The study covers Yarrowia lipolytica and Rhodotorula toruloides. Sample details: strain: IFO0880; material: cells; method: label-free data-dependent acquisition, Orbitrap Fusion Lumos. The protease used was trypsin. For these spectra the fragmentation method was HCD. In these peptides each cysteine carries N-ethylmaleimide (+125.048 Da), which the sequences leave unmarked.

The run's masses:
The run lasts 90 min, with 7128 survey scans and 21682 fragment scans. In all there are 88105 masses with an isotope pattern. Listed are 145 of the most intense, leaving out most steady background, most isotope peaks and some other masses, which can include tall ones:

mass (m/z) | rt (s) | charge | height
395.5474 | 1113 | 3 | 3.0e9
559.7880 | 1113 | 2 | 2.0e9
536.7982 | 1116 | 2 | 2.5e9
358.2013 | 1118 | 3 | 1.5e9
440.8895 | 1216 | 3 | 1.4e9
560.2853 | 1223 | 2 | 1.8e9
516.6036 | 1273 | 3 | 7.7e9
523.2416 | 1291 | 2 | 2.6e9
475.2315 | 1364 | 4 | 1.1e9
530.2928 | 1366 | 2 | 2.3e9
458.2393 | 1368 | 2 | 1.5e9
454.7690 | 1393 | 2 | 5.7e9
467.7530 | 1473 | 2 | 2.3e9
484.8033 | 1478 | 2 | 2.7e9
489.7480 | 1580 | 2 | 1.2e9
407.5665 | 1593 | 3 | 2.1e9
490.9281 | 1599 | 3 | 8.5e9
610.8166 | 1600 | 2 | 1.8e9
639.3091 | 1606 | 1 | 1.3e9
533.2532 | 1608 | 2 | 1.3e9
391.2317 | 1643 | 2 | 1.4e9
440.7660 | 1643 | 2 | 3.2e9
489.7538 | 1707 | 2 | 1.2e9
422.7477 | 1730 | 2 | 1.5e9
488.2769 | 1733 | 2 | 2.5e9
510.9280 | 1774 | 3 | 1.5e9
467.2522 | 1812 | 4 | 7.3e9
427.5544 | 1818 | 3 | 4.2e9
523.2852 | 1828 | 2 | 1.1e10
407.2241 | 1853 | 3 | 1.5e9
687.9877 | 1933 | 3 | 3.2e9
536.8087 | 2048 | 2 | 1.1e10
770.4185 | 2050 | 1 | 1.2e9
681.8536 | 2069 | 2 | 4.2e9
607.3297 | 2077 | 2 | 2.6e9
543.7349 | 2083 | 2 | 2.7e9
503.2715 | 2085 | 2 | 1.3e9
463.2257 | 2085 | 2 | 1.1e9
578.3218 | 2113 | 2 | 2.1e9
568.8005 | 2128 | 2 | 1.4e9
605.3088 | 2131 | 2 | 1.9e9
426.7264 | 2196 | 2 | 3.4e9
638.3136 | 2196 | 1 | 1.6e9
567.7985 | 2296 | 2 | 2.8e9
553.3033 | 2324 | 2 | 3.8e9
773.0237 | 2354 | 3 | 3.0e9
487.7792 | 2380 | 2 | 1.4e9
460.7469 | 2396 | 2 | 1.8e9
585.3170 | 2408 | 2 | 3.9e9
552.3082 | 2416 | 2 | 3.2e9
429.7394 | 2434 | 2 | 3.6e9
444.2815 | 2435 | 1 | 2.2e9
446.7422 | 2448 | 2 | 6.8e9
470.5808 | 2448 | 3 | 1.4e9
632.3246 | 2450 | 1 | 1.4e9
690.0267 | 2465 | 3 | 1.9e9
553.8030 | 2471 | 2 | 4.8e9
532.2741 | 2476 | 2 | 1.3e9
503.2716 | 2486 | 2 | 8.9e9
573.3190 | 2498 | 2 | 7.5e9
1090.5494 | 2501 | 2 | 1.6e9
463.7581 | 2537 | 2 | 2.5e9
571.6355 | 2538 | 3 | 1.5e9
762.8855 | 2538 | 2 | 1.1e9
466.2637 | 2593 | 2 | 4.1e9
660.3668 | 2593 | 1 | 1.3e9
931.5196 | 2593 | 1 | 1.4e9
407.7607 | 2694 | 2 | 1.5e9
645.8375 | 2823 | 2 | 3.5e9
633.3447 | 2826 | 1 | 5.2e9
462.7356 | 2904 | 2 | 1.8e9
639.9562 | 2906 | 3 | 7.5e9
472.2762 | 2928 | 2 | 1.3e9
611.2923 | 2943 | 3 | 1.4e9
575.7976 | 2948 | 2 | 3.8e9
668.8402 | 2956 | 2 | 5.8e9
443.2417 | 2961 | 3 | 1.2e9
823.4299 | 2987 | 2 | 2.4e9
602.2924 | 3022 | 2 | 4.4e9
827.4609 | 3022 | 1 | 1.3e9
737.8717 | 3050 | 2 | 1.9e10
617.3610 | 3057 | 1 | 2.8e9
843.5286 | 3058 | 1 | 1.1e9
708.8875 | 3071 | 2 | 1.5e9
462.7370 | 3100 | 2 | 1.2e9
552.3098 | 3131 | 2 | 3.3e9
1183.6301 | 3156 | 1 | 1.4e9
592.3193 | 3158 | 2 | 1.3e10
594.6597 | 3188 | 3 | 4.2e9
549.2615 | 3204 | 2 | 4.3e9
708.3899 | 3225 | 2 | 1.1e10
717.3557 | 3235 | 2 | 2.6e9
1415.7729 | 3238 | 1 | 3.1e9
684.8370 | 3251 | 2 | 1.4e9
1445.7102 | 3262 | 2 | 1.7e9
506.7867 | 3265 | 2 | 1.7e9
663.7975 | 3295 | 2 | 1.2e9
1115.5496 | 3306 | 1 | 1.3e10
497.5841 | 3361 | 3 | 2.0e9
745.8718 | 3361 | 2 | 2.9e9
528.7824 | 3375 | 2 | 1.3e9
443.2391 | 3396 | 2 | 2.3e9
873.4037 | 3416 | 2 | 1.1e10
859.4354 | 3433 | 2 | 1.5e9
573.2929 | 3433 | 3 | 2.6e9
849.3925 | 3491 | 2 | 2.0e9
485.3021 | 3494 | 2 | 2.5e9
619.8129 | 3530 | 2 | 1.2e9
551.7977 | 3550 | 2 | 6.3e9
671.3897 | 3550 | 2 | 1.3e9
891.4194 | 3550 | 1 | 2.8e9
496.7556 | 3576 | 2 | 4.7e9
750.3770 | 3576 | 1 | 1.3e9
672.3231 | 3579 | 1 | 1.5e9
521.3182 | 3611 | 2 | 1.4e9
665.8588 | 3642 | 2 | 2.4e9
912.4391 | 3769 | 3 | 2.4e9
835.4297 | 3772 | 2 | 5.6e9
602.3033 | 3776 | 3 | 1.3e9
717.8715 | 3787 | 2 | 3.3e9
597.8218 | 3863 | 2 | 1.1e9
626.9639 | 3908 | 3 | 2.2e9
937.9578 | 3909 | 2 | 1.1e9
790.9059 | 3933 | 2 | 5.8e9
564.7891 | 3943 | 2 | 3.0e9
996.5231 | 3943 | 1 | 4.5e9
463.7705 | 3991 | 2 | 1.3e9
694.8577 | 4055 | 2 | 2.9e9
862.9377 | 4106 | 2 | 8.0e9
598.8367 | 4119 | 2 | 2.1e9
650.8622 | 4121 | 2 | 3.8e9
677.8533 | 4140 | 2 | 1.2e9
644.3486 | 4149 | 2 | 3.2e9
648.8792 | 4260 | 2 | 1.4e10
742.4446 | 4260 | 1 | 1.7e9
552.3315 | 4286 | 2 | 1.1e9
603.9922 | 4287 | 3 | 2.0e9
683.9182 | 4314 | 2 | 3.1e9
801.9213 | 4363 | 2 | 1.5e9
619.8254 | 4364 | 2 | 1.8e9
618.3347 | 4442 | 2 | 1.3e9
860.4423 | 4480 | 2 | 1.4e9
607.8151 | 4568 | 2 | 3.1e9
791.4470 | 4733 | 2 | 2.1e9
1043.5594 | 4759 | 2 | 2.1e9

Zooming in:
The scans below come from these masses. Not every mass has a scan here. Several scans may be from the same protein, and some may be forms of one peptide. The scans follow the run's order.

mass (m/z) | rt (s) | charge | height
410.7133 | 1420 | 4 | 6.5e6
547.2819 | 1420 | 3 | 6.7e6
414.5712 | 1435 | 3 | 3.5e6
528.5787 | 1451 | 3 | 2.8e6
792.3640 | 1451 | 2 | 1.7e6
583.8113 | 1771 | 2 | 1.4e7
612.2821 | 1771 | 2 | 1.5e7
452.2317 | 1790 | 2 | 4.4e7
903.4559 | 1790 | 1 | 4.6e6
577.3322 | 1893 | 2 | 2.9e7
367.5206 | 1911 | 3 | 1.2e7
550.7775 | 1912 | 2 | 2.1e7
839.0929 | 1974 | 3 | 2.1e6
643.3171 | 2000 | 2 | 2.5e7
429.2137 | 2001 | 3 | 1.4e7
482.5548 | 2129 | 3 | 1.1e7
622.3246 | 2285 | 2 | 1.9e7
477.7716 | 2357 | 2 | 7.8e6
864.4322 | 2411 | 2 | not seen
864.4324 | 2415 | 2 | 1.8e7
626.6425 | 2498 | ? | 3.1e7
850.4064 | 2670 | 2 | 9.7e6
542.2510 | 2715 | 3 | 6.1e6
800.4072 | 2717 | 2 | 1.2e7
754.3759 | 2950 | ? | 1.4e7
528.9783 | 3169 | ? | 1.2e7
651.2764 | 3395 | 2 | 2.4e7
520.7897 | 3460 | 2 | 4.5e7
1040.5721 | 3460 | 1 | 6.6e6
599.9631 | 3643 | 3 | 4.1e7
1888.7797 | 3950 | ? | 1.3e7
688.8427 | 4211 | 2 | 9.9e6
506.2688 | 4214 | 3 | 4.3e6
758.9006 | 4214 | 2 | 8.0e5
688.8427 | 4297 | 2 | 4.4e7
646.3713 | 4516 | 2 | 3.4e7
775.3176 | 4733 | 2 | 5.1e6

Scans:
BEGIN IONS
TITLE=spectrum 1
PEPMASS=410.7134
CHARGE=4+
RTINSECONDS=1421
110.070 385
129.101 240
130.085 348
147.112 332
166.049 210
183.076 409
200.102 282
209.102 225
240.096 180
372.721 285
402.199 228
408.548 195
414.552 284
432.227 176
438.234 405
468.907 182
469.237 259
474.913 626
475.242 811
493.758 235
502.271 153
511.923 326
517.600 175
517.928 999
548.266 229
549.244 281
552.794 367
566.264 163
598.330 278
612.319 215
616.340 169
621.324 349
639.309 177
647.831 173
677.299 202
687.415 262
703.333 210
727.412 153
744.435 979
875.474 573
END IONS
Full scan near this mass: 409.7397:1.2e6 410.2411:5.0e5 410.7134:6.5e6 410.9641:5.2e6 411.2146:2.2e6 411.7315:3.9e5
Annotated peaks: y1+ (147.112), y6+ (687.415), y7+ (744.435), y7++ (372.721), y8+ (875.474), y9++ (502.271), y10++ (552.794), y11++ (621.324), y11+++ (414.552), b2+ (200.102), y1-H2O+ (129.101), y1-NH3+ (130.085), y7-NH3+ (727.412), y9-NH3++ (493.758), y11-H2O++ (612.319), y12-H2O++ (647.831), b2-NH3+ (183.076), AH internal (209.102), H immonium (110.070)
Suggested sequence: AQQAHTQMGGLRVDK
Posterior probability: 99%

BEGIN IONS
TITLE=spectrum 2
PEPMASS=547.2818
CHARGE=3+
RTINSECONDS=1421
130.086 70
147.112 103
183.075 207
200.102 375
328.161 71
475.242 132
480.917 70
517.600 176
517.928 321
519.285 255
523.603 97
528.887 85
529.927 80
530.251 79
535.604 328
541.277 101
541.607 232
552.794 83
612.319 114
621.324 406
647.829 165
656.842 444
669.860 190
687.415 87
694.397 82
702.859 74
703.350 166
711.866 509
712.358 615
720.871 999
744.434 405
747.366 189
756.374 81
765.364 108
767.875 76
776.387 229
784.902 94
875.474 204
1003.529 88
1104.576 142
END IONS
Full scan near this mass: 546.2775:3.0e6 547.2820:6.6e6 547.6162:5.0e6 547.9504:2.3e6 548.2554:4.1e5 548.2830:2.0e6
The same neutral mass as scan 1, in a different charge state and at about the same time. The peaks in common include that scan's b2+, y1+, y6+, y7+, y8+, y10++ and y11++.
Annotated peaks: y1+ (147.112), y6+ (687.415), y7+ (744.434), y8+ (875.474), y9+ (1003.529), y10+ (1104.576), y10++ (552.794), y11++ (621.324), y12++ (656.842), y13++ (720.871), y13+++ (480.917), y14++ (784.902), y14+++ (523.603), b2+ (200.102), b3+ (328.161), b7+ (765.364), b14++ (747.366), y1-NH3+ (130.086), y11-H2O++ (612.319), y13-H2O++ (711.866), y13-NH3++ (712.358), y14-NH3++ (776.387), b2-NH3+ (183.075), parent-H2O+++ (541.277), parent-NH3+++ (541.607)
Suggested sequence: AQQAHTQMGGLRVDK
Posterior probability: 99%

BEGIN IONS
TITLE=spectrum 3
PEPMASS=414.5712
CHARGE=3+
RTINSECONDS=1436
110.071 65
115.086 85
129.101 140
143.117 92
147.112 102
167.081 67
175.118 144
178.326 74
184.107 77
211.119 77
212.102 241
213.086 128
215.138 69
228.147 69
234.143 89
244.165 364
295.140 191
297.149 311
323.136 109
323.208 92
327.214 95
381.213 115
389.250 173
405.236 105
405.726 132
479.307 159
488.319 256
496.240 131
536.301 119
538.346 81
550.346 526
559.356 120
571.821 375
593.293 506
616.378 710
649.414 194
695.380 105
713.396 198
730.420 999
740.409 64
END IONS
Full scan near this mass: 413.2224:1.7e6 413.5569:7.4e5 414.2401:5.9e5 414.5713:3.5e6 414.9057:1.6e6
Annotated peaks: y1+ (147.112), y2+ (234.143), y3+ (381.213), y4+ (496.240), y5+ (593.293), y5++ (297.149), y9++ (536.301), y10++ (571.821), b3+ (327.214), b6+ (649.414), y1-H2O+ (129.101), a2+ (143.117), PPK internal (323.208), RPPK internal (479.307)
Suggested sequence: VARPPKPDFSK
Posterior probability: 99%

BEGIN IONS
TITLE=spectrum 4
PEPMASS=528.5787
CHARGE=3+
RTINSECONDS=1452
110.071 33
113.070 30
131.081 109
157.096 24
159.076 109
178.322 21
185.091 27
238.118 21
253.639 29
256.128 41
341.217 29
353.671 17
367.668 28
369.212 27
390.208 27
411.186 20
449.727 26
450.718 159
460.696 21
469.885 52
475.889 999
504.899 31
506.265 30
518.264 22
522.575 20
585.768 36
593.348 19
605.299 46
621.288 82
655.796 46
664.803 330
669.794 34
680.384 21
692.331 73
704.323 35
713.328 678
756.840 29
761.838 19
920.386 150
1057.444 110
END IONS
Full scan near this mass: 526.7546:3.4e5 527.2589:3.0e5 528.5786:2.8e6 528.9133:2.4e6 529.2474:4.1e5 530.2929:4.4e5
Annotated peaks: y3+ (390.208), y4+ (518.264), y5+ (605.299), y6+ (692.331), y7+ (920.386), y7++ (460.696), y8+ (1057.444), y9++ (585.768), y10++ (621.288), y11++ (664.803), y12++ (713.328), y12+++ (475.889), y13++ (756.840), y13+++ (504.899), b2+ (159.076), b3+ (256.128), y11-H2O++ (655.796), y12-H2O++ (704.323), b3-H2O+ (238.118), a2+ (131.081), parent-H2O+++ (522.575), SP-CO internal (157.096), SP internal (185.091), PSAI internal (369.212), H immonium (110.071)
Suggested sequence: ASPSAIHCSSQQSR
Posterior probability: 99%

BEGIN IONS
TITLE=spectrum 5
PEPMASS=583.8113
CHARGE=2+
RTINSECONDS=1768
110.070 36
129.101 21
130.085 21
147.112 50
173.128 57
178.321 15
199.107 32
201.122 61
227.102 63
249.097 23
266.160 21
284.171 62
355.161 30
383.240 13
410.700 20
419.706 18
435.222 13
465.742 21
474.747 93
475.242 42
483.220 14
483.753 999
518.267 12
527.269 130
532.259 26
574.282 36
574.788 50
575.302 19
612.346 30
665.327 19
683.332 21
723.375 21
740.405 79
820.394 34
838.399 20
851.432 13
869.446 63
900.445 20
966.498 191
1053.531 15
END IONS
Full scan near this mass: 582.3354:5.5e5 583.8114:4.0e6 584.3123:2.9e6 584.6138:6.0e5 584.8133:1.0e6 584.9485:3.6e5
Annotated peaks: y1+ (147.112), y2+ (284.171), y3+ (383.240), y5+ (612.346), y6+ (740.405), y7+ (869.446), y7++ (435.222), y8+ (966.498), y8++ (483.753), y9+ (1053.531), y9++ (527.269), b2+ (201.122), b6+ (683.332), y1-H2O+ (129.101), y1-NH3+ (130.085), y2-H2O+ (266.160), y6-NH3+ (723.375), y7-H2O+ (851.432), y8-H2O++ (474.747), y8-NH3++ (475.242), y9-H2O++ (518.267), b6-H2O+ (665.327), a2+ (173.128), parent-NH3++ (575.302), PE-CO internal (199.107), PE internal (227.102), PEQ internal (355.161), PEQQ internal (483.220), H immonium (110.070)
Suggested sequence: LSPEQQTVHK
Posterior probability: 99%

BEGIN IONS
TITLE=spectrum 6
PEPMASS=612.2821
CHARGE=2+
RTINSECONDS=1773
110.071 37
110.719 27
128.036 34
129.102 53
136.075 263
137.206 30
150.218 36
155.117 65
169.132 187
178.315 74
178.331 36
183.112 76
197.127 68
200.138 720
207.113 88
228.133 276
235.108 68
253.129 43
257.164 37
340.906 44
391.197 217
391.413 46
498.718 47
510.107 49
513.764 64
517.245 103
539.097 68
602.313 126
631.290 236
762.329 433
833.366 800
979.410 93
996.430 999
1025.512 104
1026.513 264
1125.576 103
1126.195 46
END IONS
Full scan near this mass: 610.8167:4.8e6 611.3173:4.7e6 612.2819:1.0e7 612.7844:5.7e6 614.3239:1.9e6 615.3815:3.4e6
Annotated peaks: y5+ (517.245), y6+ (631.290), y7+ (762.329), y8+ (833.366), y9+ (996.430), y9++ (498.718), b2+ (228.133), b3+ (391.197), y9-NH3+ (979.410), a2+ (200.138), YA-CO internal (207.113), YA internal (235.108), Y immonium (136.075)
Suggested sequence: NLYAMNNNGGR
Posterior probability: 99%

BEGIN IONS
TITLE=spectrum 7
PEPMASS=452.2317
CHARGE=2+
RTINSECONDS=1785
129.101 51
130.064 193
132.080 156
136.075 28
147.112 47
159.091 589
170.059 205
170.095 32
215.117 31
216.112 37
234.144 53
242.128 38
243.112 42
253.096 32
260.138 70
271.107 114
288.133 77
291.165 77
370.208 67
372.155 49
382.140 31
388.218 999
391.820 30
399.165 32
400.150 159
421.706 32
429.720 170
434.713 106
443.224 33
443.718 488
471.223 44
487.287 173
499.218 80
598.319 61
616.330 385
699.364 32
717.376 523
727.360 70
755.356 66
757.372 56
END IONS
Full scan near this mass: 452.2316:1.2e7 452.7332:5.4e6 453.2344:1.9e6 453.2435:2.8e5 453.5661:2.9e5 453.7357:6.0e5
Annotated peaks: y1+ (147.112), y2+ (234.144), y3+ (291.165), y4+ (388.218), y5+ (487.287), y6+ (616.330), y7+ (717.376), b2+ (288.133), y1-H2O+ (129.101), y4-H2O+ (370.208), y6-H2O+ (598.319), y7-H2O+ (699.364), b3-H2O+ (399.165), a2+ (260.138), parent-H2O++ (443.224), parent-NH3++ (443.718), W immonium (159.091)
Suggested sequence: WTEVPGSK
Posterior probability: 99%

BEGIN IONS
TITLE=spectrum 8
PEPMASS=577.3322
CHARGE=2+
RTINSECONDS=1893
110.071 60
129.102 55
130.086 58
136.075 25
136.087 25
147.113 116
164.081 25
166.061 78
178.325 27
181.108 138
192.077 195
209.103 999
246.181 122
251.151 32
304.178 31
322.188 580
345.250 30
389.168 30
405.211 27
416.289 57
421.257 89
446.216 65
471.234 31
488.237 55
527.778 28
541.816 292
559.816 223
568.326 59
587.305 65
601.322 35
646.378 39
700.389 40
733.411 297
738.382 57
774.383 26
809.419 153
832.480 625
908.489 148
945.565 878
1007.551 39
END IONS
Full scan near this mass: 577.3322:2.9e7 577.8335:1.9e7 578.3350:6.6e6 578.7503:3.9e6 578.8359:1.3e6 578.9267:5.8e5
Annotated peaks: y1+ (147.113), y2+ (246.181), y3+ (345.250), y4+ (416.289), y6+ (646.378), y7+ (733.411), y8+ (832.480), y9+ (945.565), y10++ (541.816), b2+ (209.103), b3+ (322.188), b4+ (421.257), b7+ (738.382), b8+ (809.419), b8++ (405.211), b9+ (908.489), b10+ (1007.551), y1-H2O+ (129.102), y1-NH3+ (130.086), b3-H2O+ (304.178), a2+ (181.108), parent-H2O++ (568.326), HL internal (251.151), STEA internal (389.168), H immonium (110.071)
Suggested sequence: AHLVSTEAVVK
Posterior probability: 99%

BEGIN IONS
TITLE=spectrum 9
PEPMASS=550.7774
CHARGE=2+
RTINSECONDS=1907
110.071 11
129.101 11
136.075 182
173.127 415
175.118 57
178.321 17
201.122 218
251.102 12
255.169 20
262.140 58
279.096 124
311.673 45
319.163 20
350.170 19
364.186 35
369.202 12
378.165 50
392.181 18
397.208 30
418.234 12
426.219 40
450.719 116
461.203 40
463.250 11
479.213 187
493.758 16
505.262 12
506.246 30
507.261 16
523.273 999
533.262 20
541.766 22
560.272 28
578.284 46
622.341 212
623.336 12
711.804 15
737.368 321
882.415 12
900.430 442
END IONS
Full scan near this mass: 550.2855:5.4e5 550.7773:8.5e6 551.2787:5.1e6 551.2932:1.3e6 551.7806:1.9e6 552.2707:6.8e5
Annotated peaks: y1+ (175.118), y3+ (369.202), y4+ (426.219), y5+ (523.273), y5++ (262.140), y6+ (622.341), y6++ (311.673), y7+ (737.368), y8+ (900.430), y8++ (450.719), y9++ (507.261), b2+ (201.122), b3+ (364.186), b4+ (479.213), b5+ (578.284), y5-NH3+ (506.246), y8-H2O+ (882.415), b4-H2O+ (461.203), b5-H2O+ (560.272), a2+ (173.127), parent-H2O++ (541.766), YD-CO internal (251.102), YD internal (279.096), YDV internal (378.165), LYD internal (392.181), H immonium (110.071), Y immonium (136.075)
Suggested sequence: SLYDVPGGHR
Posterior probability: 99%

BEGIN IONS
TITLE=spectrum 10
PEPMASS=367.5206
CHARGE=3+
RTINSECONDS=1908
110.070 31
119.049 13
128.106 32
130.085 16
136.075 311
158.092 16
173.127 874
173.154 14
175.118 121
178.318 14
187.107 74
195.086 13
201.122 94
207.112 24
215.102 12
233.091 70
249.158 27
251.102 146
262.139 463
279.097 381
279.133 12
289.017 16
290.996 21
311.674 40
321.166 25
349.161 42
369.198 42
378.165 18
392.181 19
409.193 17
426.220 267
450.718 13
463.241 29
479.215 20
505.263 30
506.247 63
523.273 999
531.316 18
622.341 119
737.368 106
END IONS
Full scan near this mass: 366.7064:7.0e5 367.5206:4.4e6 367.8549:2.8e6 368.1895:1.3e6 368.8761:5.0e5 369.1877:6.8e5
The same neutral mass as scan 9, at another charge and at about the same time. The peaks in common include that scan's y3+, y4+, y5+, y5++, y6+, y6++, y7+ and y8++.
Annotated peaks: y1+ (175.118), y3+ (369.198), y4+ (426.220), y5+ (523.273), y5++ (262.139), y6+ (622.341), y6++ (311.674), y7+ (737.368), y8++ (450.718), b2+ (201.122), b4+ (479.215), y1-NH3+ (158.092), y4-NH3+ (409.193), y5-NH3+ (506.247), a2+ (173.127), DV-CO internal (187.107), GH internal (195.086), DV internal (215.102), YD-CO internal (251.102), YD internal (279.097), PGGH internal (349.161), YDV internal (378.165), LYD internal (392.181), H immonium (110.070), Y immonium (136.075)
Suggested sequence: SLYDVPGGHR
Posterior probability: 99%

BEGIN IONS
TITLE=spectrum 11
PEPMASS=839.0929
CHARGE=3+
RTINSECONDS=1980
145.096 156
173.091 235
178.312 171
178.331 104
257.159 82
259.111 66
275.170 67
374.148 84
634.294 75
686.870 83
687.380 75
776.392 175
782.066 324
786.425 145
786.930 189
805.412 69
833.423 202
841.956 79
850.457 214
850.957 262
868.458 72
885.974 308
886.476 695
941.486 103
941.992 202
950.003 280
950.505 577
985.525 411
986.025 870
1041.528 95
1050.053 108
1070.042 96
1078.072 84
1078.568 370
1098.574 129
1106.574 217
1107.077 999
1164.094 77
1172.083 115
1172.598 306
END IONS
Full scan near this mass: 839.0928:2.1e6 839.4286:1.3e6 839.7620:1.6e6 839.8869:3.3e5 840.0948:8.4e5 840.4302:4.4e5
Annotated peaks: y2+ (275.170), y13++ (686.870), y15++ (786.425), y16++ (850.457), y17++ (885.974), y18++ (950.003), y19++ (985.525), y21++ (1078.072), y22++ (1106.574), y23++ (1172.083), y24+++ (805.412), b2+ (173.091), y2-H2O+ (257.159), y18-NH3++ (941.486), a2+ (145.096), parent-NH3+++ (833.423), MGGQ internal (374.148), y15++ M+1 (786.930), y16++ M+1 (850.957), y18-NH3++ M+1 (941.992), y18++ M+1 (950.505), y19++ M+1 (986.025)
Suggested sequence: TAMGGQAQAQAQAQGRPLTSTSVQK
Posterior probability: 90%

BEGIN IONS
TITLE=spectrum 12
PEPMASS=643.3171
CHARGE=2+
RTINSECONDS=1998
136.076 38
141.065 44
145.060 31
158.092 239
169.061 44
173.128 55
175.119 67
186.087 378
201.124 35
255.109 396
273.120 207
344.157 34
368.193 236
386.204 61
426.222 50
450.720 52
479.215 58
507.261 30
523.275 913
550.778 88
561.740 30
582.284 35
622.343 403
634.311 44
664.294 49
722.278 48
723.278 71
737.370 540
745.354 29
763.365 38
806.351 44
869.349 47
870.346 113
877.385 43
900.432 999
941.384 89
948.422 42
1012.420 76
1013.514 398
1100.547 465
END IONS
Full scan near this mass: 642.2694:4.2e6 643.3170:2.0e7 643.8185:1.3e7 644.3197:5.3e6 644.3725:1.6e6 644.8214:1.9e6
Against scan 9, this peptide measures about 185.08 Da heavier. Shared peaks include scan 9's y1+, y4+, y5+, y6+, y7+, y8+, y8++ and y9++. Moved by the same mass: that scan's b2+ to 386.204 (b4+ here), b4+ to 664.294 (b6+ here), b5+ to 763.365 (b7+ here).
Annotated peaks: y1+ (175.119), y4+ (426.222), y5+ (523.275), y6+ (622.343), y7+ (737.370), y8+ (900.432), y8++ (450.720), y9+ (1013.514), y9++ (507.261), y10+ (1100.547), y10++ (550.778), b2+ (186.087), b3+ (273.120), b4+ (386.204), b6+ (664.294), b7+ (763.365), b2-NH3+ (169.061), b3-H2O+ (255.109), b4-H2O+ (368.193), b7-H2O+ (745.354), a2+ (158.092), parent-H2O++ (634.311), SL-CO internal (173.128), SL internal (201.124), SLYD internal (479.215), Y immonium (136.076)
Suggested sequence: NASLYDVPGGHR
Posterior probability: 99%

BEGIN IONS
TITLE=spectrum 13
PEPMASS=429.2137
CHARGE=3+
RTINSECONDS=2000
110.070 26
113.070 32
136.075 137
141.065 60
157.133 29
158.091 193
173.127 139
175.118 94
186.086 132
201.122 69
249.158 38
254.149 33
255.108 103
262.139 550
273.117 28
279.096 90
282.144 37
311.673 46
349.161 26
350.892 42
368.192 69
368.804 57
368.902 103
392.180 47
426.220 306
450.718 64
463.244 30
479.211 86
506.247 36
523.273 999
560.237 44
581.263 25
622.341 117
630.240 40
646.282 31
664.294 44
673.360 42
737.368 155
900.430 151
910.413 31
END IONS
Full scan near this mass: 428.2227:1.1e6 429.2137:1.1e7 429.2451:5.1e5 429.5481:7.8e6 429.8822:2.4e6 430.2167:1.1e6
The same neutral mass as scan 12, in a different charge state and at about the same time. Shared peaks include scan 12's b6+, y1+, y4+, y5+, y6+, y7+, y8+ and y8++.
Annotated peaks: y1+ (175.118), y4+ (426.220), y5+ (523.273), y5++ (262.139), y6+ (622.341), y6++ (311.673), y7+ (737.368), y8+ (900.430), y8++ (450.718), b2+ (186.086), b3+ (273.117), b6+ (664.294), y5-NH3+ (506.247), b3-H2O+ (255.108), b4-H2O+ (368.192), b6-H2O+ (646.282), a2+ (158.091), SL-CO internal (173.127), SL internal (201.122), VPG internal (254.149), YD internal (279.096), PGGH internal (349.161), LYD internal (392.180), SLYD internal (479.211), H immonium (110.070), Y immonium (136.075)
Suggested sequence: NASLYDVPGGHR
Posterior probability: 99%

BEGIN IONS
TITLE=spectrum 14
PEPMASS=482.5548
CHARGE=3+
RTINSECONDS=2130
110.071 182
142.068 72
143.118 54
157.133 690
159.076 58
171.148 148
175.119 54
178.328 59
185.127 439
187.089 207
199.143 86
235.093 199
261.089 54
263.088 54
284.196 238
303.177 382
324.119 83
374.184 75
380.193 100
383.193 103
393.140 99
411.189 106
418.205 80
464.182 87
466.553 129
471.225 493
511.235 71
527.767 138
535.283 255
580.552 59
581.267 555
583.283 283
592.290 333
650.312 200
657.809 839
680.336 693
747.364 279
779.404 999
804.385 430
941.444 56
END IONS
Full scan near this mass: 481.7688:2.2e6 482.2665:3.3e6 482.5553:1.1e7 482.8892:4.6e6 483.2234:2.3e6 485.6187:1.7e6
Annotated peaks: y1+ (175.119), y5+ (535.283), y6+ (650.312), y7+ (747.364), y7++ (374.184), y8+ (804.385), y9+ (941.444), y9++ (471.225), y10++ (527.767), y11++ (592.290), y12++ (657.809), b2+ (263.088), y11-H2O++ (583.283), a2+ (235.093), GT internal (159.076), ME internal (261.089), ELH internal (380.193), MELH internal (511.235), H immonium (110.071)
Suggested sequence: MMELHGPN(deam)GTTTR
Posterior probability: 99%

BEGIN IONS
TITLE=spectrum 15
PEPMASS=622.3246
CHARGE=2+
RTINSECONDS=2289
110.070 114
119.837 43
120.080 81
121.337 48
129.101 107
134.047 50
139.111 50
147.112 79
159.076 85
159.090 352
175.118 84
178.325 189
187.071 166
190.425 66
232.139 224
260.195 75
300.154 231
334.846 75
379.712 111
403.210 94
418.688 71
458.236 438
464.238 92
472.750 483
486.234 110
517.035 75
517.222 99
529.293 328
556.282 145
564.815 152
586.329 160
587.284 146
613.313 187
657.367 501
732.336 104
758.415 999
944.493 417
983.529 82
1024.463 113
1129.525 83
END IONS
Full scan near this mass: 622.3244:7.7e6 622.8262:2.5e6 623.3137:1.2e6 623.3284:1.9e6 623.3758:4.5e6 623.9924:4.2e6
Annotated peaks: y1+ (175.118), y2+ (232.139), y4+ (458.236), y5+ (586.329), y6+ (657.367), y7+ (758.415), y7++ (379.712), y8+ (944.493), y8++ (472.750), y9++ (529.293), y10++ (564.815), b2+ (187.071), b3+ (300.154), b4+ (486.234), b5+ (587.284), y8-NH3++ (464.238), a2+ (159.076), parent-H2O++ (613.313), W immonium (159.090)
Suggested sequence: DALWTAKPEGR
Posterior probability: 99%

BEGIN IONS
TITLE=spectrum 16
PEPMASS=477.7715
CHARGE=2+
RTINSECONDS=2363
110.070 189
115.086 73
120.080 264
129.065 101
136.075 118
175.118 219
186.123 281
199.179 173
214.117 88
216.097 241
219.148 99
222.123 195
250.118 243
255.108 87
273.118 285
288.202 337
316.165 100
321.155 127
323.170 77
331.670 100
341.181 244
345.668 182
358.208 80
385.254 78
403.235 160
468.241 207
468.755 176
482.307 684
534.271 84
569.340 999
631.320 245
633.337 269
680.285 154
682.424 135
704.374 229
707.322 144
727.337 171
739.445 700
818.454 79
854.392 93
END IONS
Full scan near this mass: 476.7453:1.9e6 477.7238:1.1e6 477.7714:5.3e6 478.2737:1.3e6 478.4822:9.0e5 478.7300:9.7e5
Annotated peaks: y1+ (175.118), y2+ (288.202), y3+ (385.254), y4+ (482.307), y5+ (569.340), y6+ (682.424), y7+ (739.445), b2+ (216.097), b3+ (273.118), b3-H2O+ (255.108)
Suggested sequence: TNGLSPPLR
Posterior probability: 99%

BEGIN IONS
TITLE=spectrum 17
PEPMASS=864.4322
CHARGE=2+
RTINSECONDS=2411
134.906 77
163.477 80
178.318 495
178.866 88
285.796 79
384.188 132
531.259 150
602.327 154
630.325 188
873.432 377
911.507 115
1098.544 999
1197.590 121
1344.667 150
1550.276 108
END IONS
Annotated peaks: y8+ (873.432), y10+ (1098.544), b4+ (384.188), b5+ (531.259), b6+ (630.325), a6+ (602.327)
Suggested sequence: PTGQFVPQPATQEEAK
Posterior probability: 90%

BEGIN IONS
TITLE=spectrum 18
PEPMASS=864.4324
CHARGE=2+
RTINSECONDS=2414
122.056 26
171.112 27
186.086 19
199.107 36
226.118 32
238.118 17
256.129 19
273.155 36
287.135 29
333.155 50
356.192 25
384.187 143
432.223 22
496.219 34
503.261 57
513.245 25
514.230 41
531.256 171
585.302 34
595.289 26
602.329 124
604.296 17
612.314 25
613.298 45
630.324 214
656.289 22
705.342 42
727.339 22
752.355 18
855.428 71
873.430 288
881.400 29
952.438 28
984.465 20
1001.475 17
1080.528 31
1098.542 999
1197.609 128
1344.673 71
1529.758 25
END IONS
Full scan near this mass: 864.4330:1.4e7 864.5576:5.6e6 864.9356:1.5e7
The same precursor as scan 17 and at about the same time. Shared peaks include that scan's b4+, b5+, b6+, y8+ and y10+.
Annotated peaks: y5+ (604.296), y6+ (705.342), y8+ (873.430), y10+ (1098.542), y11+ (1197.609), y12+ (1344.673), y14+ (1529.758), b2+ (199.107), b3+ (256.129), b4+ (384.187), b5+ (531.256), b6+ (630.324), b8+ (855.428), y9-NH3+ (984.465), y10-H2O+ (1080.528), b3-H2O+ (238.118), b5-H2O+ (513.245), b5-NH3+ (514.230), b6-H2O+ (612.314), b6-NH3+ (613.298), a2+ (171.112), a4+ (356.192), a5+ (503.261), a6+ (602.329), GQ internal (186.086), PQ internal (226.118), TGQ internal (287.135), GQF internal (333.155), GQFV internal (432.223), PATQEE internal (656.289)
Suggested sequence: PTGQFVPQPATQEEAK
Posterior probability: 99%

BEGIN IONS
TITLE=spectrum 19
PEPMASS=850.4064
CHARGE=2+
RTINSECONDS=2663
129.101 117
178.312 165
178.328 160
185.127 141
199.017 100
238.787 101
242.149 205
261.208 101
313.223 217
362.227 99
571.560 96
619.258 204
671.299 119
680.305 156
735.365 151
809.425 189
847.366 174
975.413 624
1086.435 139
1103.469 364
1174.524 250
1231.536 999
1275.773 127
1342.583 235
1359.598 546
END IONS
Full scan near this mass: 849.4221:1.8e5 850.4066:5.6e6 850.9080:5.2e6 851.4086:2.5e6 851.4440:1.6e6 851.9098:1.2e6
Annotated peaks: y4+ (619.258), y6+ (847.366), y8+ (975.413), y9+ (1103.469), y10+ (1174.524), y11+ (1231.536), y12+ (1359.598), y12++ (680.305), b2+ (185.127), b3+ (242.149), y9-NH3+ (1086.435), y12-NH3+ (1342.583), y12-H2O++ (671.299)
Suggested sequence: IAGVQGAQGAVECESR
Posterior probability: 99%

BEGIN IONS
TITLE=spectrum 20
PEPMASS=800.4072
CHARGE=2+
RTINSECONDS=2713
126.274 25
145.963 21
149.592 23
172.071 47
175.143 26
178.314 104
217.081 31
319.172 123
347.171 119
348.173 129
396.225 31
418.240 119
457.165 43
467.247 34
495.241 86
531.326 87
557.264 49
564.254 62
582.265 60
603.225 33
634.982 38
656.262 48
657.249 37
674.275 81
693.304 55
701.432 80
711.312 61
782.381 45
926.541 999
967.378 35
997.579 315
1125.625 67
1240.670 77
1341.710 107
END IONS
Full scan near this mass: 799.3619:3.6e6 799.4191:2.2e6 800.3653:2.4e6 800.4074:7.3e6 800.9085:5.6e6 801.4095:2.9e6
Annotated peaks: y3+ (319.172), y4+ (418.240), y5+ (531.326), y7+ (701.432), y9+ (926.541), y10+ (997.579), y11+ (1125.625), y12+ (1240.670), y13+ (1341.710), b2+ (172.071), b7+ (674.275), b5-H2O+ (457.165), b7-H2O+ (656.262), b7-NH3+ (657.249), TD internal (217.081), PQGL internal (396.225)
Suggested sequence: NGSTDQAPQGLIVGSR
Posterior probability: 99%

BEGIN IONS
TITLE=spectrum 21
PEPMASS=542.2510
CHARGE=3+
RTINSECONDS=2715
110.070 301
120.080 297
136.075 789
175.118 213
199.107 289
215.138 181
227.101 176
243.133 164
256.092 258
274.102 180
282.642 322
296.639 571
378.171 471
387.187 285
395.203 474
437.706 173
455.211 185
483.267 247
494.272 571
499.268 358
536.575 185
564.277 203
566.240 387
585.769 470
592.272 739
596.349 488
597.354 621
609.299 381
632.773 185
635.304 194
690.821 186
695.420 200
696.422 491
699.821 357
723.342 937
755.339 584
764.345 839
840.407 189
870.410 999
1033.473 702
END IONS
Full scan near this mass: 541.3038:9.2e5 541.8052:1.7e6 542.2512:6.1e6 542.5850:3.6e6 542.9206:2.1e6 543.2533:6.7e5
Annotated peaks: y1+ (175.118), y3+ (395.203), y4+ (494.272), y5+ (609.299), y6+ (723.342), y7+ (870.410), y8+ (1033.473), y9++ (585.769), y10++ (635.304), y11++ (699.821), y12++ (764.345), b2+ (227.101), b4+ (455.211), b5+ (592.272), b5++ (296.639), b6+ (755.339), b6++ (378.171), b9++ (566.240), y11-H2O++ (690.821), a2+ (199.107), a5+ (564.277), parent-NH3+++ (536.575), H immonium (110.070), F immonium (120.080), Y immonium (136.075)
Suggested sequence: PEEVHYFNDVGYR
Posterior probability: 99%

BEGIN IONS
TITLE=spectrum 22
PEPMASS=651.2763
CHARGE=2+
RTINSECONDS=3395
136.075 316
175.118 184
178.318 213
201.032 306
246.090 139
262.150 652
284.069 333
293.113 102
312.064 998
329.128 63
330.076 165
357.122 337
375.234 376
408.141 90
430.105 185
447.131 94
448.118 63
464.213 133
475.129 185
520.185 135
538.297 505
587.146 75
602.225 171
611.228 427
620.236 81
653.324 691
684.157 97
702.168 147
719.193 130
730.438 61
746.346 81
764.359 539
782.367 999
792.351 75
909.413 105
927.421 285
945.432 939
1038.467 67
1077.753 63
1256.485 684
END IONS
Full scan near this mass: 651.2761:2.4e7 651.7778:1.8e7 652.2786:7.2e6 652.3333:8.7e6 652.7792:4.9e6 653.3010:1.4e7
Annotated peaks: y1+ (175.118), y2+ (262.150), y3+ (375.234), y4+ (538.297), y5+ (653.324), y6+ (782.367), y7+ (945.432), b2+ (357.122), b3+ (520.185), y6-H2O+ (764.359), y7-H2O+ (927.421), y7-H2O++ (464.213), a2+ (329.128), YE internal (293.113), YED internal (408.141), Y immonium (136.075)
Suggested sequence: CQYEDYISR
Posterior probability: 99%

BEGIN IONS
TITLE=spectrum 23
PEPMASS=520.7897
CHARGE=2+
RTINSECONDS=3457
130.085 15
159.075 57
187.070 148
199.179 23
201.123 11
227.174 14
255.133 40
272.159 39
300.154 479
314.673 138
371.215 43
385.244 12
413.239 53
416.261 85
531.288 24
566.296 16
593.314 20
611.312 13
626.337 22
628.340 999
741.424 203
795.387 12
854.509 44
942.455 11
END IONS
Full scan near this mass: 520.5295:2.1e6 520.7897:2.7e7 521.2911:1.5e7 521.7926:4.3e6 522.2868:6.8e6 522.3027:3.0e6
Annotated peaks: y4+ (416.261), y5+ (531.288), y6+ (628.340), y6++ (314.673), y7+ (741.424), y7++ (371.215), y8+ (854.509), b2+ (187.070), b3+ (300.154), b4+ (413.239), y6-NH3+ (611.312), a2+ (159.075), a3+ (272.159), a4+ (385.244), LL-CO internal (199.179), LL internal (227.174)
Suggested sequence: DALLPDVAAR
Posterior probability: 99%

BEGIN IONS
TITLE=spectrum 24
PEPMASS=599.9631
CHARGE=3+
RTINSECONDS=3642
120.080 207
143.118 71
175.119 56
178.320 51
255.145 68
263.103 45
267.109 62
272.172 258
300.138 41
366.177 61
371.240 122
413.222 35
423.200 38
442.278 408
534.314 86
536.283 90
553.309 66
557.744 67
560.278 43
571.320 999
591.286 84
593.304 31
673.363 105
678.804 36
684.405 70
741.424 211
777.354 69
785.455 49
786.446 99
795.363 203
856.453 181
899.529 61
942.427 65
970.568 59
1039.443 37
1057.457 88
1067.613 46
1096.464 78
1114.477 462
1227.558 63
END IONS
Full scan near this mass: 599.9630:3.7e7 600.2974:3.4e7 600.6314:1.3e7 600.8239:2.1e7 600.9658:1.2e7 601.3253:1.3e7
Annotated peaks: y1+ (175.119), y2+ (272.172), y3+ (371.240), y4+ (442.278), y5+ (571.320), y6+ (684.405), y7+ (741.424), y8+ (856.453), b2+ (267.109), b3+ (366.177), b4+ (423.200), b5+ (536.283), b6+ (593.304), b8+ (795.363), b9+ (942.427), b10+ (1057.457), b11+ (1114.477), b11++ (557.744), b12+ (1227.558), b13++ (678.804), y2-NH3+ (255.145), y5-H2O+ (553.309), b8-H2O+ (777.354), b10-H2O+ (1039.443), b11-H2O+ (1096.464), DF internal (263.103), F immonium (120.080)
Suggested sequence: EHVGIGSDFDGIEAVPR
Posterior probability: 99%
Probably mixed in: MPALLLEQQR [z=2] - b3+ (300.138), b4+ (413.222), y4+ (560.278), y5+ (673.363), y6+ (786.446), y7+ (899.529), y8+ (970.568), y9+ (1067.613)

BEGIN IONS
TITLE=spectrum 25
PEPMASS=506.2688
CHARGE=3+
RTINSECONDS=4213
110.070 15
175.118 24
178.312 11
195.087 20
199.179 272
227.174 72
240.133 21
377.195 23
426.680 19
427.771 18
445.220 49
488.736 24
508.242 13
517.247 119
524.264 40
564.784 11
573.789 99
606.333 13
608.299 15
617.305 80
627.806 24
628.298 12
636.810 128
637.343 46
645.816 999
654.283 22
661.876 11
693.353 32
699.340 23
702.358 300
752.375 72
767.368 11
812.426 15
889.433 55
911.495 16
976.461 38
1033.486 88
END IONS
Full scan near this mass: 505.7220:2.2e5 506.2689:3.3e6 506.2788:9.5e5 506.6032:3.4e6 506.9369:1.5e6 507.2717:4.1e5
Annotated peaks: y1+ (175.118), y3+ (377.195), y4+ (524.264), y5+ (637.343), y6+ (752.375), y7+ (889.433), y7++ (445.220), y8+ (976.461), y8++ (488.736), y9+ (1033.486), y9++ (517.247), y10++ (573.789), y11++ (617.305), y12++ (645.816), y13++ (702.358), b2+ (227.174), y9-H2O++ (508.242), y10-H2O++ (564.784), y11-H2O++ (608.299), y12-H2O++ (636.810), y13-H2O++ (693.353), a2+ (199.179), H immonium (110.070)
Suggested sequence: LLGSLGSHDLFAMR
Posterior probability: 99%
Probably mixed in: GHVNVVVIGHVDSGK [z=3] - b2+ (195.087), b6+ (606.333), y7+ (699.340), y8+ (812.426), y9+ (911.495)

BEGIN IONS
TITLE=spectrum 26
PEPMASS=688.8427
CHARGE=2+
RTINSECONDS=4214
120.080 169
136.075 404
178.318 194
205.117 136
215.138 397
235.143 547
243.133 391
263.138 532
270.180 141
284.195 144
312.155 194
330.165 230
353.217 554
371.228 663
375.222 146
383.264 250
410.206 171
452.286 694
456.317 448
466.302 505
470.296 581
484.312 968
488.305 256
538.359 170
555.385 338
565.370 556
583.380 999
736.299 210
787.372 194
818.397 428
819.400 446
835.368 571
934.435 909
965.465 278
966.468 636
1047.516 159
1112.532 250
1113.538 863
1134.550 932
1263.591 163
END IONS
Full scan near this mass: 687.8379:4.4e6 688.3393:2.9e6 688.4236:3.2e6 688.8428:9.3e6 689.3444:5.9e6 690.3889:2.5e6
Annotated peaks: y5+ (736.299), y6+ (835.368), y7+ (934.435), y8+ (1047.516), y9+ (1134.550), y10+ (1263.591), b2+ (243.133), b3+ (330.165), b3-H2O+ (312.155), a2+ (215.138)
Suggested sequence: LESIVVECMTK
Posterior probability: 99%

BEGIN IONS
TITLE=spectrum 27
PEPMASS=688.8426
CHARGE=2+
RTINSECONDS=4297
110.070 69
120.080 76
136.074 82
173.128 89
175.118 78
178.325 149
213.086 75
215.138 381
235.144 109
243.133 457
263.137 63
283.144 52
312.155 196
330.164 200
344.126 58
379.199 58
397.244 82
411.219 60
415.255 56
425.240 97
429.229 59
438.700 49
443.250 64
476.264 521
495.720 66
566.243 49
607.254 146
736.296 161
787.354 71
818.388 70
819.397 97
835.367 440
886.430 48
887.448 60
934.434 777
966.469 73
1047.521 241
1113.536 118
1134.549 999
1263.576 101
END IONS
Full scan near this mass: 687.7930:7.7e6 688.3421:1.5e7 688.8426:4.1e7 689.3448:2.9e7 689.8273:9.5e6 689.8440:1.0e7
Same precursor as scan 26. Recurring here: that scan's b2+, b3+, y5+, y6+, y7+, y8+ and y9+.
Annotated peaks: y3+ (379.199), y4+ (607.254), y5+ (736.296), y6+ (835.367), y7+ (934.434), y8+ (1047.521), y9+ (1134.549), b2+ (243.133), b3+ (330.164), b4+ (443.250), b3-H2O+ (312.155), b4-H2O+ (425.240), a2+ (215.138), a4+ (415.255)
Suggested sequence: LESIVVECMTK
Posterior probability: 99%

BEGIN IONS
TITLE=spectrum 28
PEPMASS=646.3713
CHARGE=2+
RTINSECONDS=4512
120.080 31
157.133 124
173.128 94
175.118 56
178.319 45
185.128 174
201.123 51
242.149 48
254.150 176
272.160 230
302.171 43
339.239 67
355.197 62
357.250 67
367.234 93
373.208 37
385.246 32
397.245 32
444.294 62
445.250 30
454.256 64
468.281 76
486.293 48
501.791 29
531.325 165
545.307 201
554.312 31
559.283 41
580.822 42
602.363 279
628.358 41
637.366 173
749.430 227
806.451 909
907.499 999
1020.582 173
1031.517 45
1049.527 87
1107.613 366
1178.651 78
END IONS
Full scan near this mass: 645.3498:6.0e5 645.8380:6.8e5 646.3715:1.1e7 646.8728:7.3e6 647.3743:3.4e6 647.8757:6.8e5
Annotated peaks: y1+ (175.118), y4+ (444.294), y5+ (531.325), y6+ (602.363), y7+ (749.430), y8+ (806.451), y9+ (907.499), y9++ (454.256), y10+ (1020.582), y11+ (1107.613), y11++ (554.312), y12+ (1178.651), b2+ (185.128), b3+ (272.160), b4+ (385.246), b5+ (486.293), y9-H2O++ (445.250), y10-H2O++ (501.791), y11-H2O++ (545.307), y12-H2O++ (580.822), b3-H2O+ (254.150), b4-H2O+ (367.234), b5-H2O+ (468.281), a2+ (157.133), a4+ (357.250), parent-H2O++ (637.366), SL-CO internal (173.128), SL internal (201.123), SLT internal (302.171), ASLT internal (373.208), F immonium (120.080)
Suggested sequence: LASLTGFASGLVR
Posterior probability: 99%

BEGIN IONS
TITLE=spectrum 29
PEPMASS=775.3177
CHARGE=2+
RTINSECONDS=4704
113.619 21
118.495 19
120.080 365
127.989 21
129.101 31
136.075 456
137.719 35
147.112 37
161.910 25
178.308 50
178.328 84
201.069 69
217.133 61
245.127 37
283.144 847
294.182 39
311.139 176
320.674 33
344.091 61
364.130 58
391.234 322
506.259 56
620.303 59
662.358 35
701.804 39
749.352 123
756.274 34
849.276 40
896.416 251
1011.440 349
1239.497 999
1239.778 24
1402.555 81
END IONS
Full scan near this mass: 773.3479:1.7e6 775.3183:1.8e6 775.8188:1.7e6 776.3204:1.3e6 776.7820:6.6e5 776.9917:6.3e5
Annotated peaks: y1+ (147.112), y2+ (294.182), y3+ (391.234), y4+ (506.259), y5+ (620.303), y6+ (749.352), y7+ (896.416), y8+ (1011.440), y9+ (1239.497), y10+ (1402.555), b2+ (311.139), y1-H2O+ (129.101), a2+ (283.144), PF-CO internal (217.133), PF internal (245.127), CD internal (344.091), F immonium (120.080), Y immonium (136.075)
Suggested sequence: FYCDFENDPFK
Posterior probability: 99%

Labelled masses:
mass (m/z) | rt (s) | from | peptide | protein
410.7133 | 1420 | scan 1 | AQQAHTQMGGLRVDK | BY PROTMAP: gi|647394793|emb|CDR36027.1| RHTO0S01e12574g1_1 [Rhodosporidium toruloides] (A0A0K3C9X5)
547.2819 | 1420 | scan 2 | AQQAHTQMGGLRVDK | BY PROTMAP: gi|647394793|emb|CDR36027.1| RHTO0S01e12574g1_1 [Rhodosporidium toruloides] (A0A0K3C9X5)
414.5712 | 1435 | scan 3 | VARPPKPDFSK | BY PROTMAP: gi|472587306|gb|EMS24805.1| DUF625 domain protein [Rhodosporidium toruloides NP11] gi|647401233|emb|CDR47330.1| RHTO0S14e02234g1_1 [Rhodosporidium toruloides] (A0A0K3C9I4)
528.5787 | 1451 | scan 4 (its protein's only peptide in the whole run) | ASPSAIHCSSQQSR | BY PROTMAP: gi|472581008|gb|EMS18769.1| iron complex transport system ATP-binding protein [Rhodosporidium toruloides NP11] (A0A0K3CJI3) (rests on one peptide)
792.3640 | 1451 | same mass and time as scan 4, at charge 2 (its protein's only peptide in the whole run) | ASPSAIHCSSQQSR | BY PROTMAP: gi|472581008|gb|EMS18769.1| iron complex transport system ATP-binding protein [Rhodosporidium toruloides NP11] (A0A0K3CJI3) (rests on one peptide)
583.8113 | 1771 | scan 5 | LSPEQQTVHK | PIF1
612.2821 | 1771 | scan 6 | NLYAMNNNGGR | BY PROTMAP: gi|647394793|emb|CDR36027.1| RHTO0S01e12574g1_1 [Rhodosporidium toruloides] (A0A0K3C9X5)
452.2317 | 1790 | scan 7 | WTEVPGSK | dolichyl-phosphate beta-glucosyltransferase (A0A0K3CPG7)
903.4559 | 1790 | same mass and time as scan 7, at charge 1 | WTEVPGSK | dolichyl-phosphate beta-glucosyltransferase (A0A0K3CPG7)
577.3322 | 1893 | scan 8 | AHLVSTEAVVK | dolichyl-phosphate beta-glucosyltransferase (A0A0K3CPG7)
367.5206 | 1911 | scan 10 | SLYDVPGGHR | Prohibitin (A0A511KKS8)
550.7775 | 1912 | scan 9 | SLYDVPGGHR | Prohibitin (A0A511KKS8)
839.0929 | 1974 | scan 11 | TAMGGQAQAQAQAQGRPLTSTSVQK | PIF1
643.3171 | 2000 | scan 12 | NASLYDVPGGHR | Prohibitin (A0A511KKS8)
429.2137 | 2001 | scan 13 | NASLYDVPGGHR | Prohibitin (A0A511KKS8)
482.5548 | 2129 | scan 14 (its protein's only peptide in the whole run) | MMELHGPN(deam)GTTTR | Proteophosphoglycan ppg4 (A0A0K3CT94) (rests on one peptide)
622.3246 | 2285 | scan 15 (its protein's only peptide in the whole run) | DALWTAKPEGR | BY PROTMAP: gi|472583602|gb|EMS21235.1| tetratricopeptide repeat protein 15 [Rhodosporidium toruloides NP11] gi|647396961|emb|CDR39710.1| RHTO0S04e08152g1_1 [Rhodosporidium toruloides] (A0A0K3CBE9) (rests on one peptide)
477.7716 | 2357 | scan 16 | TNGLSPPLR | BY PROTMAP: gi|472587306|gb|EMS24805.1| DUF625 domain protein [Rhodosporidium toruloides NP11] gi|647401233|emb|CDR47330.1| RHTO0S14e02234g1_1 [Rhodosporidium toruloides] (A0A0K3C9I4)
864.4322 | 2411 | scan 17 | PTGQFVPQPATQEEAK | NADH dehydrogenase [ubiquinone] 1 beta subcomplex subunit 7 (A0A0K3CDA9)
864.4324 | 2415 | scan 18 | PTGQFVPQPATQEEAK | NADH dehydrogenase [ubiquinone] 1 beta subcomplex subunit 7 (A0A0K3CDA9)
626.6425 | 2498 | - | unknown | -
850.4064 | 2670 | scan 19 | IAGVQGAQGAVECESR | BY PROTMAP: gi|472587306|gb|EMS24805.1| DUF625 domain protein [Rhodosporidium toruloides NP11] gi|647401233|emb|CDR47330.1| RHTO0S14e02234g1_1 [Rhodosporidium toruloides] (A0A0K3C9I4)
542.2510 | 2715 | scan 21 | PEEVHYFNDVGYR | Alpha-1,2-mannosyltransferase (A0A0K3CPF5)
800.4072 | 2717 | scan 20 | NGSTDQAPQGLIVGSR | dolichyl-phosphate beta-glucosyltransferase (A0A0K3CPG7)
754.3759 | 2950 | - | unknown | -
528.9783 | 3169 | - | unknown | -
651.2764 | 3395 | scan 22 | CQYEDYISR | NADH dehydrogenase [ubiquinone] 1 beta subcomplex subunit 7 (A0A0K3CDA9)
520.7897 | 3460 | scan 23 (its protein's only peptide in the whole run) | DALLPDVAAR | BY PROTMAP: gi|647400099|emb|CDR45208.1| RHTO0S10e06766g2_1 [Rhodosporidium toruloides] (A0A0K3CFQ5) (rests on one peptide)
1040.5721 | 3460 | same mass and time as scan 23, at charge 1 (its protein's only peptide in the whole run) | DALLPDVAAR | BY PROTMAP: gi|647400099|emb|CDR45208.1| RHTO0S10e06766g2_1 [Rhodosporidium toruloides] (A0A0K3CFQ5) (rests on one peptide)
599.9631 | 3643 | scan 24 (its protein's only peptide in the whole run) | EHVGIGSDFDGIEAVPR | Dipeptidase (A0A0K3C6L1) (rests on one peptide)
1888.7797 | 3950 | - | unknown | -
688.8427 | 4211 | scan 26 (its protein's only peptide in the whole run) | LESIVVECMTK | 60s ribosomal protein l7 (A0A2T0ACG3) (rests on one peptide)
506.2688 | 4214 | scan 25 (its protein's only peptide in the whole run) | LLGSLGSHDLFAMR | Uncharacterized protein (A0A0K3CJ53) (rests on one peptide)
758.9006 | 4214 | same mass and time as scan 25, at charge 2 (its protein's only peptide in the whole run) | LLGSLGSHDLFAMR | Uncharacterized protein (A0A0K3CJ53) (rests on one peptide)
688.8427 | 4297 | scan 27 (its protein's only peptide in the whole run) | LESIVVECMTK | 60s ribosomal protein l7 (A0A2T0ACG3) (rests on one peptide)
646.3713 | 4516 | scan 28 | LASLTGFASGLVR | BY PROTMAP: gi|647394793|emb|CDR36027.1| RHTO0S01e12574g1_1 [Rhodosporidium toruloides] (A0A0K3C9X5)
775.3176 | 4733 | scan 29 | FYCDFENDPFK | Alpha-1,2-mannosyltransferase (A0A0K3CPF5)

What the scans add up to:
- Scans 1, 2, 6 and 28: 3 peptides of BY PROTMAP: gi|647394793|emb|CDR36027.1| RHTO0S01e12574g1_1 [Rhodosporidium toruloides] (FGENESH: predicted gene_2.345, A0A0K3C9X5). These scans cover residues 250-262, 583-597 and 725-735 of its 1321 residues.
- Scans 3, 16 and 19: 3 peptides of BY PROTMAP: gi|472587306|gb|EMS24805.1| DUF625 domain protein [Rhodosporidium toruloides NP11] gi|647401233|emb|CDR47330.1| RHTO0S14e02234g1_1 [Rhodosporidium toruloides] (FGENESH: predicted gene_2.593, A0A0K3C9I4). These scans cover residues 44-59, 1040-1048 and 1122-1132 of its 1395 residues.
- Scans 5 and 11: 2 peptides of ATP-dependent DNA helicase PIF1 (PIF1, A0A0K3C6U0). These scans cover residues 76-100 and 214-223 of its 681 residues.
- Scans 7, 8 and 20: 3 peptides of dolichyl-phosphate beta-glucosyltransferase (FGENESH: predicted gene_18.36, A0A0K3CPG7). These scans cover residues 240-266 and 341-348 of its 396 residues.
- Scans 9, 10, 12 and 13: 2 peptides of Prohibitin (Rt10032_c11g4493, A0A511KKS8). These scans cover residues 22-33 of its 272 residues.
- Scans 17, 18 and 22: 2 peptides of NADH dehydrogenase [ubiquinone] 1 beta subcomplex subunit 7 (FGENESH: predicted gene_5.289, A0A0K3CDA9). These scans cover residues 3-18 and 61-69 of its 83 residues.
- Scans 21 and 29: 2 peptides of Alpha-1,2-mannosyltransferase (FGENESH: predicted gene_13.21, A0A0K3CPF5). These scans cover residues 226-236 and 349-361 of its 409 residues.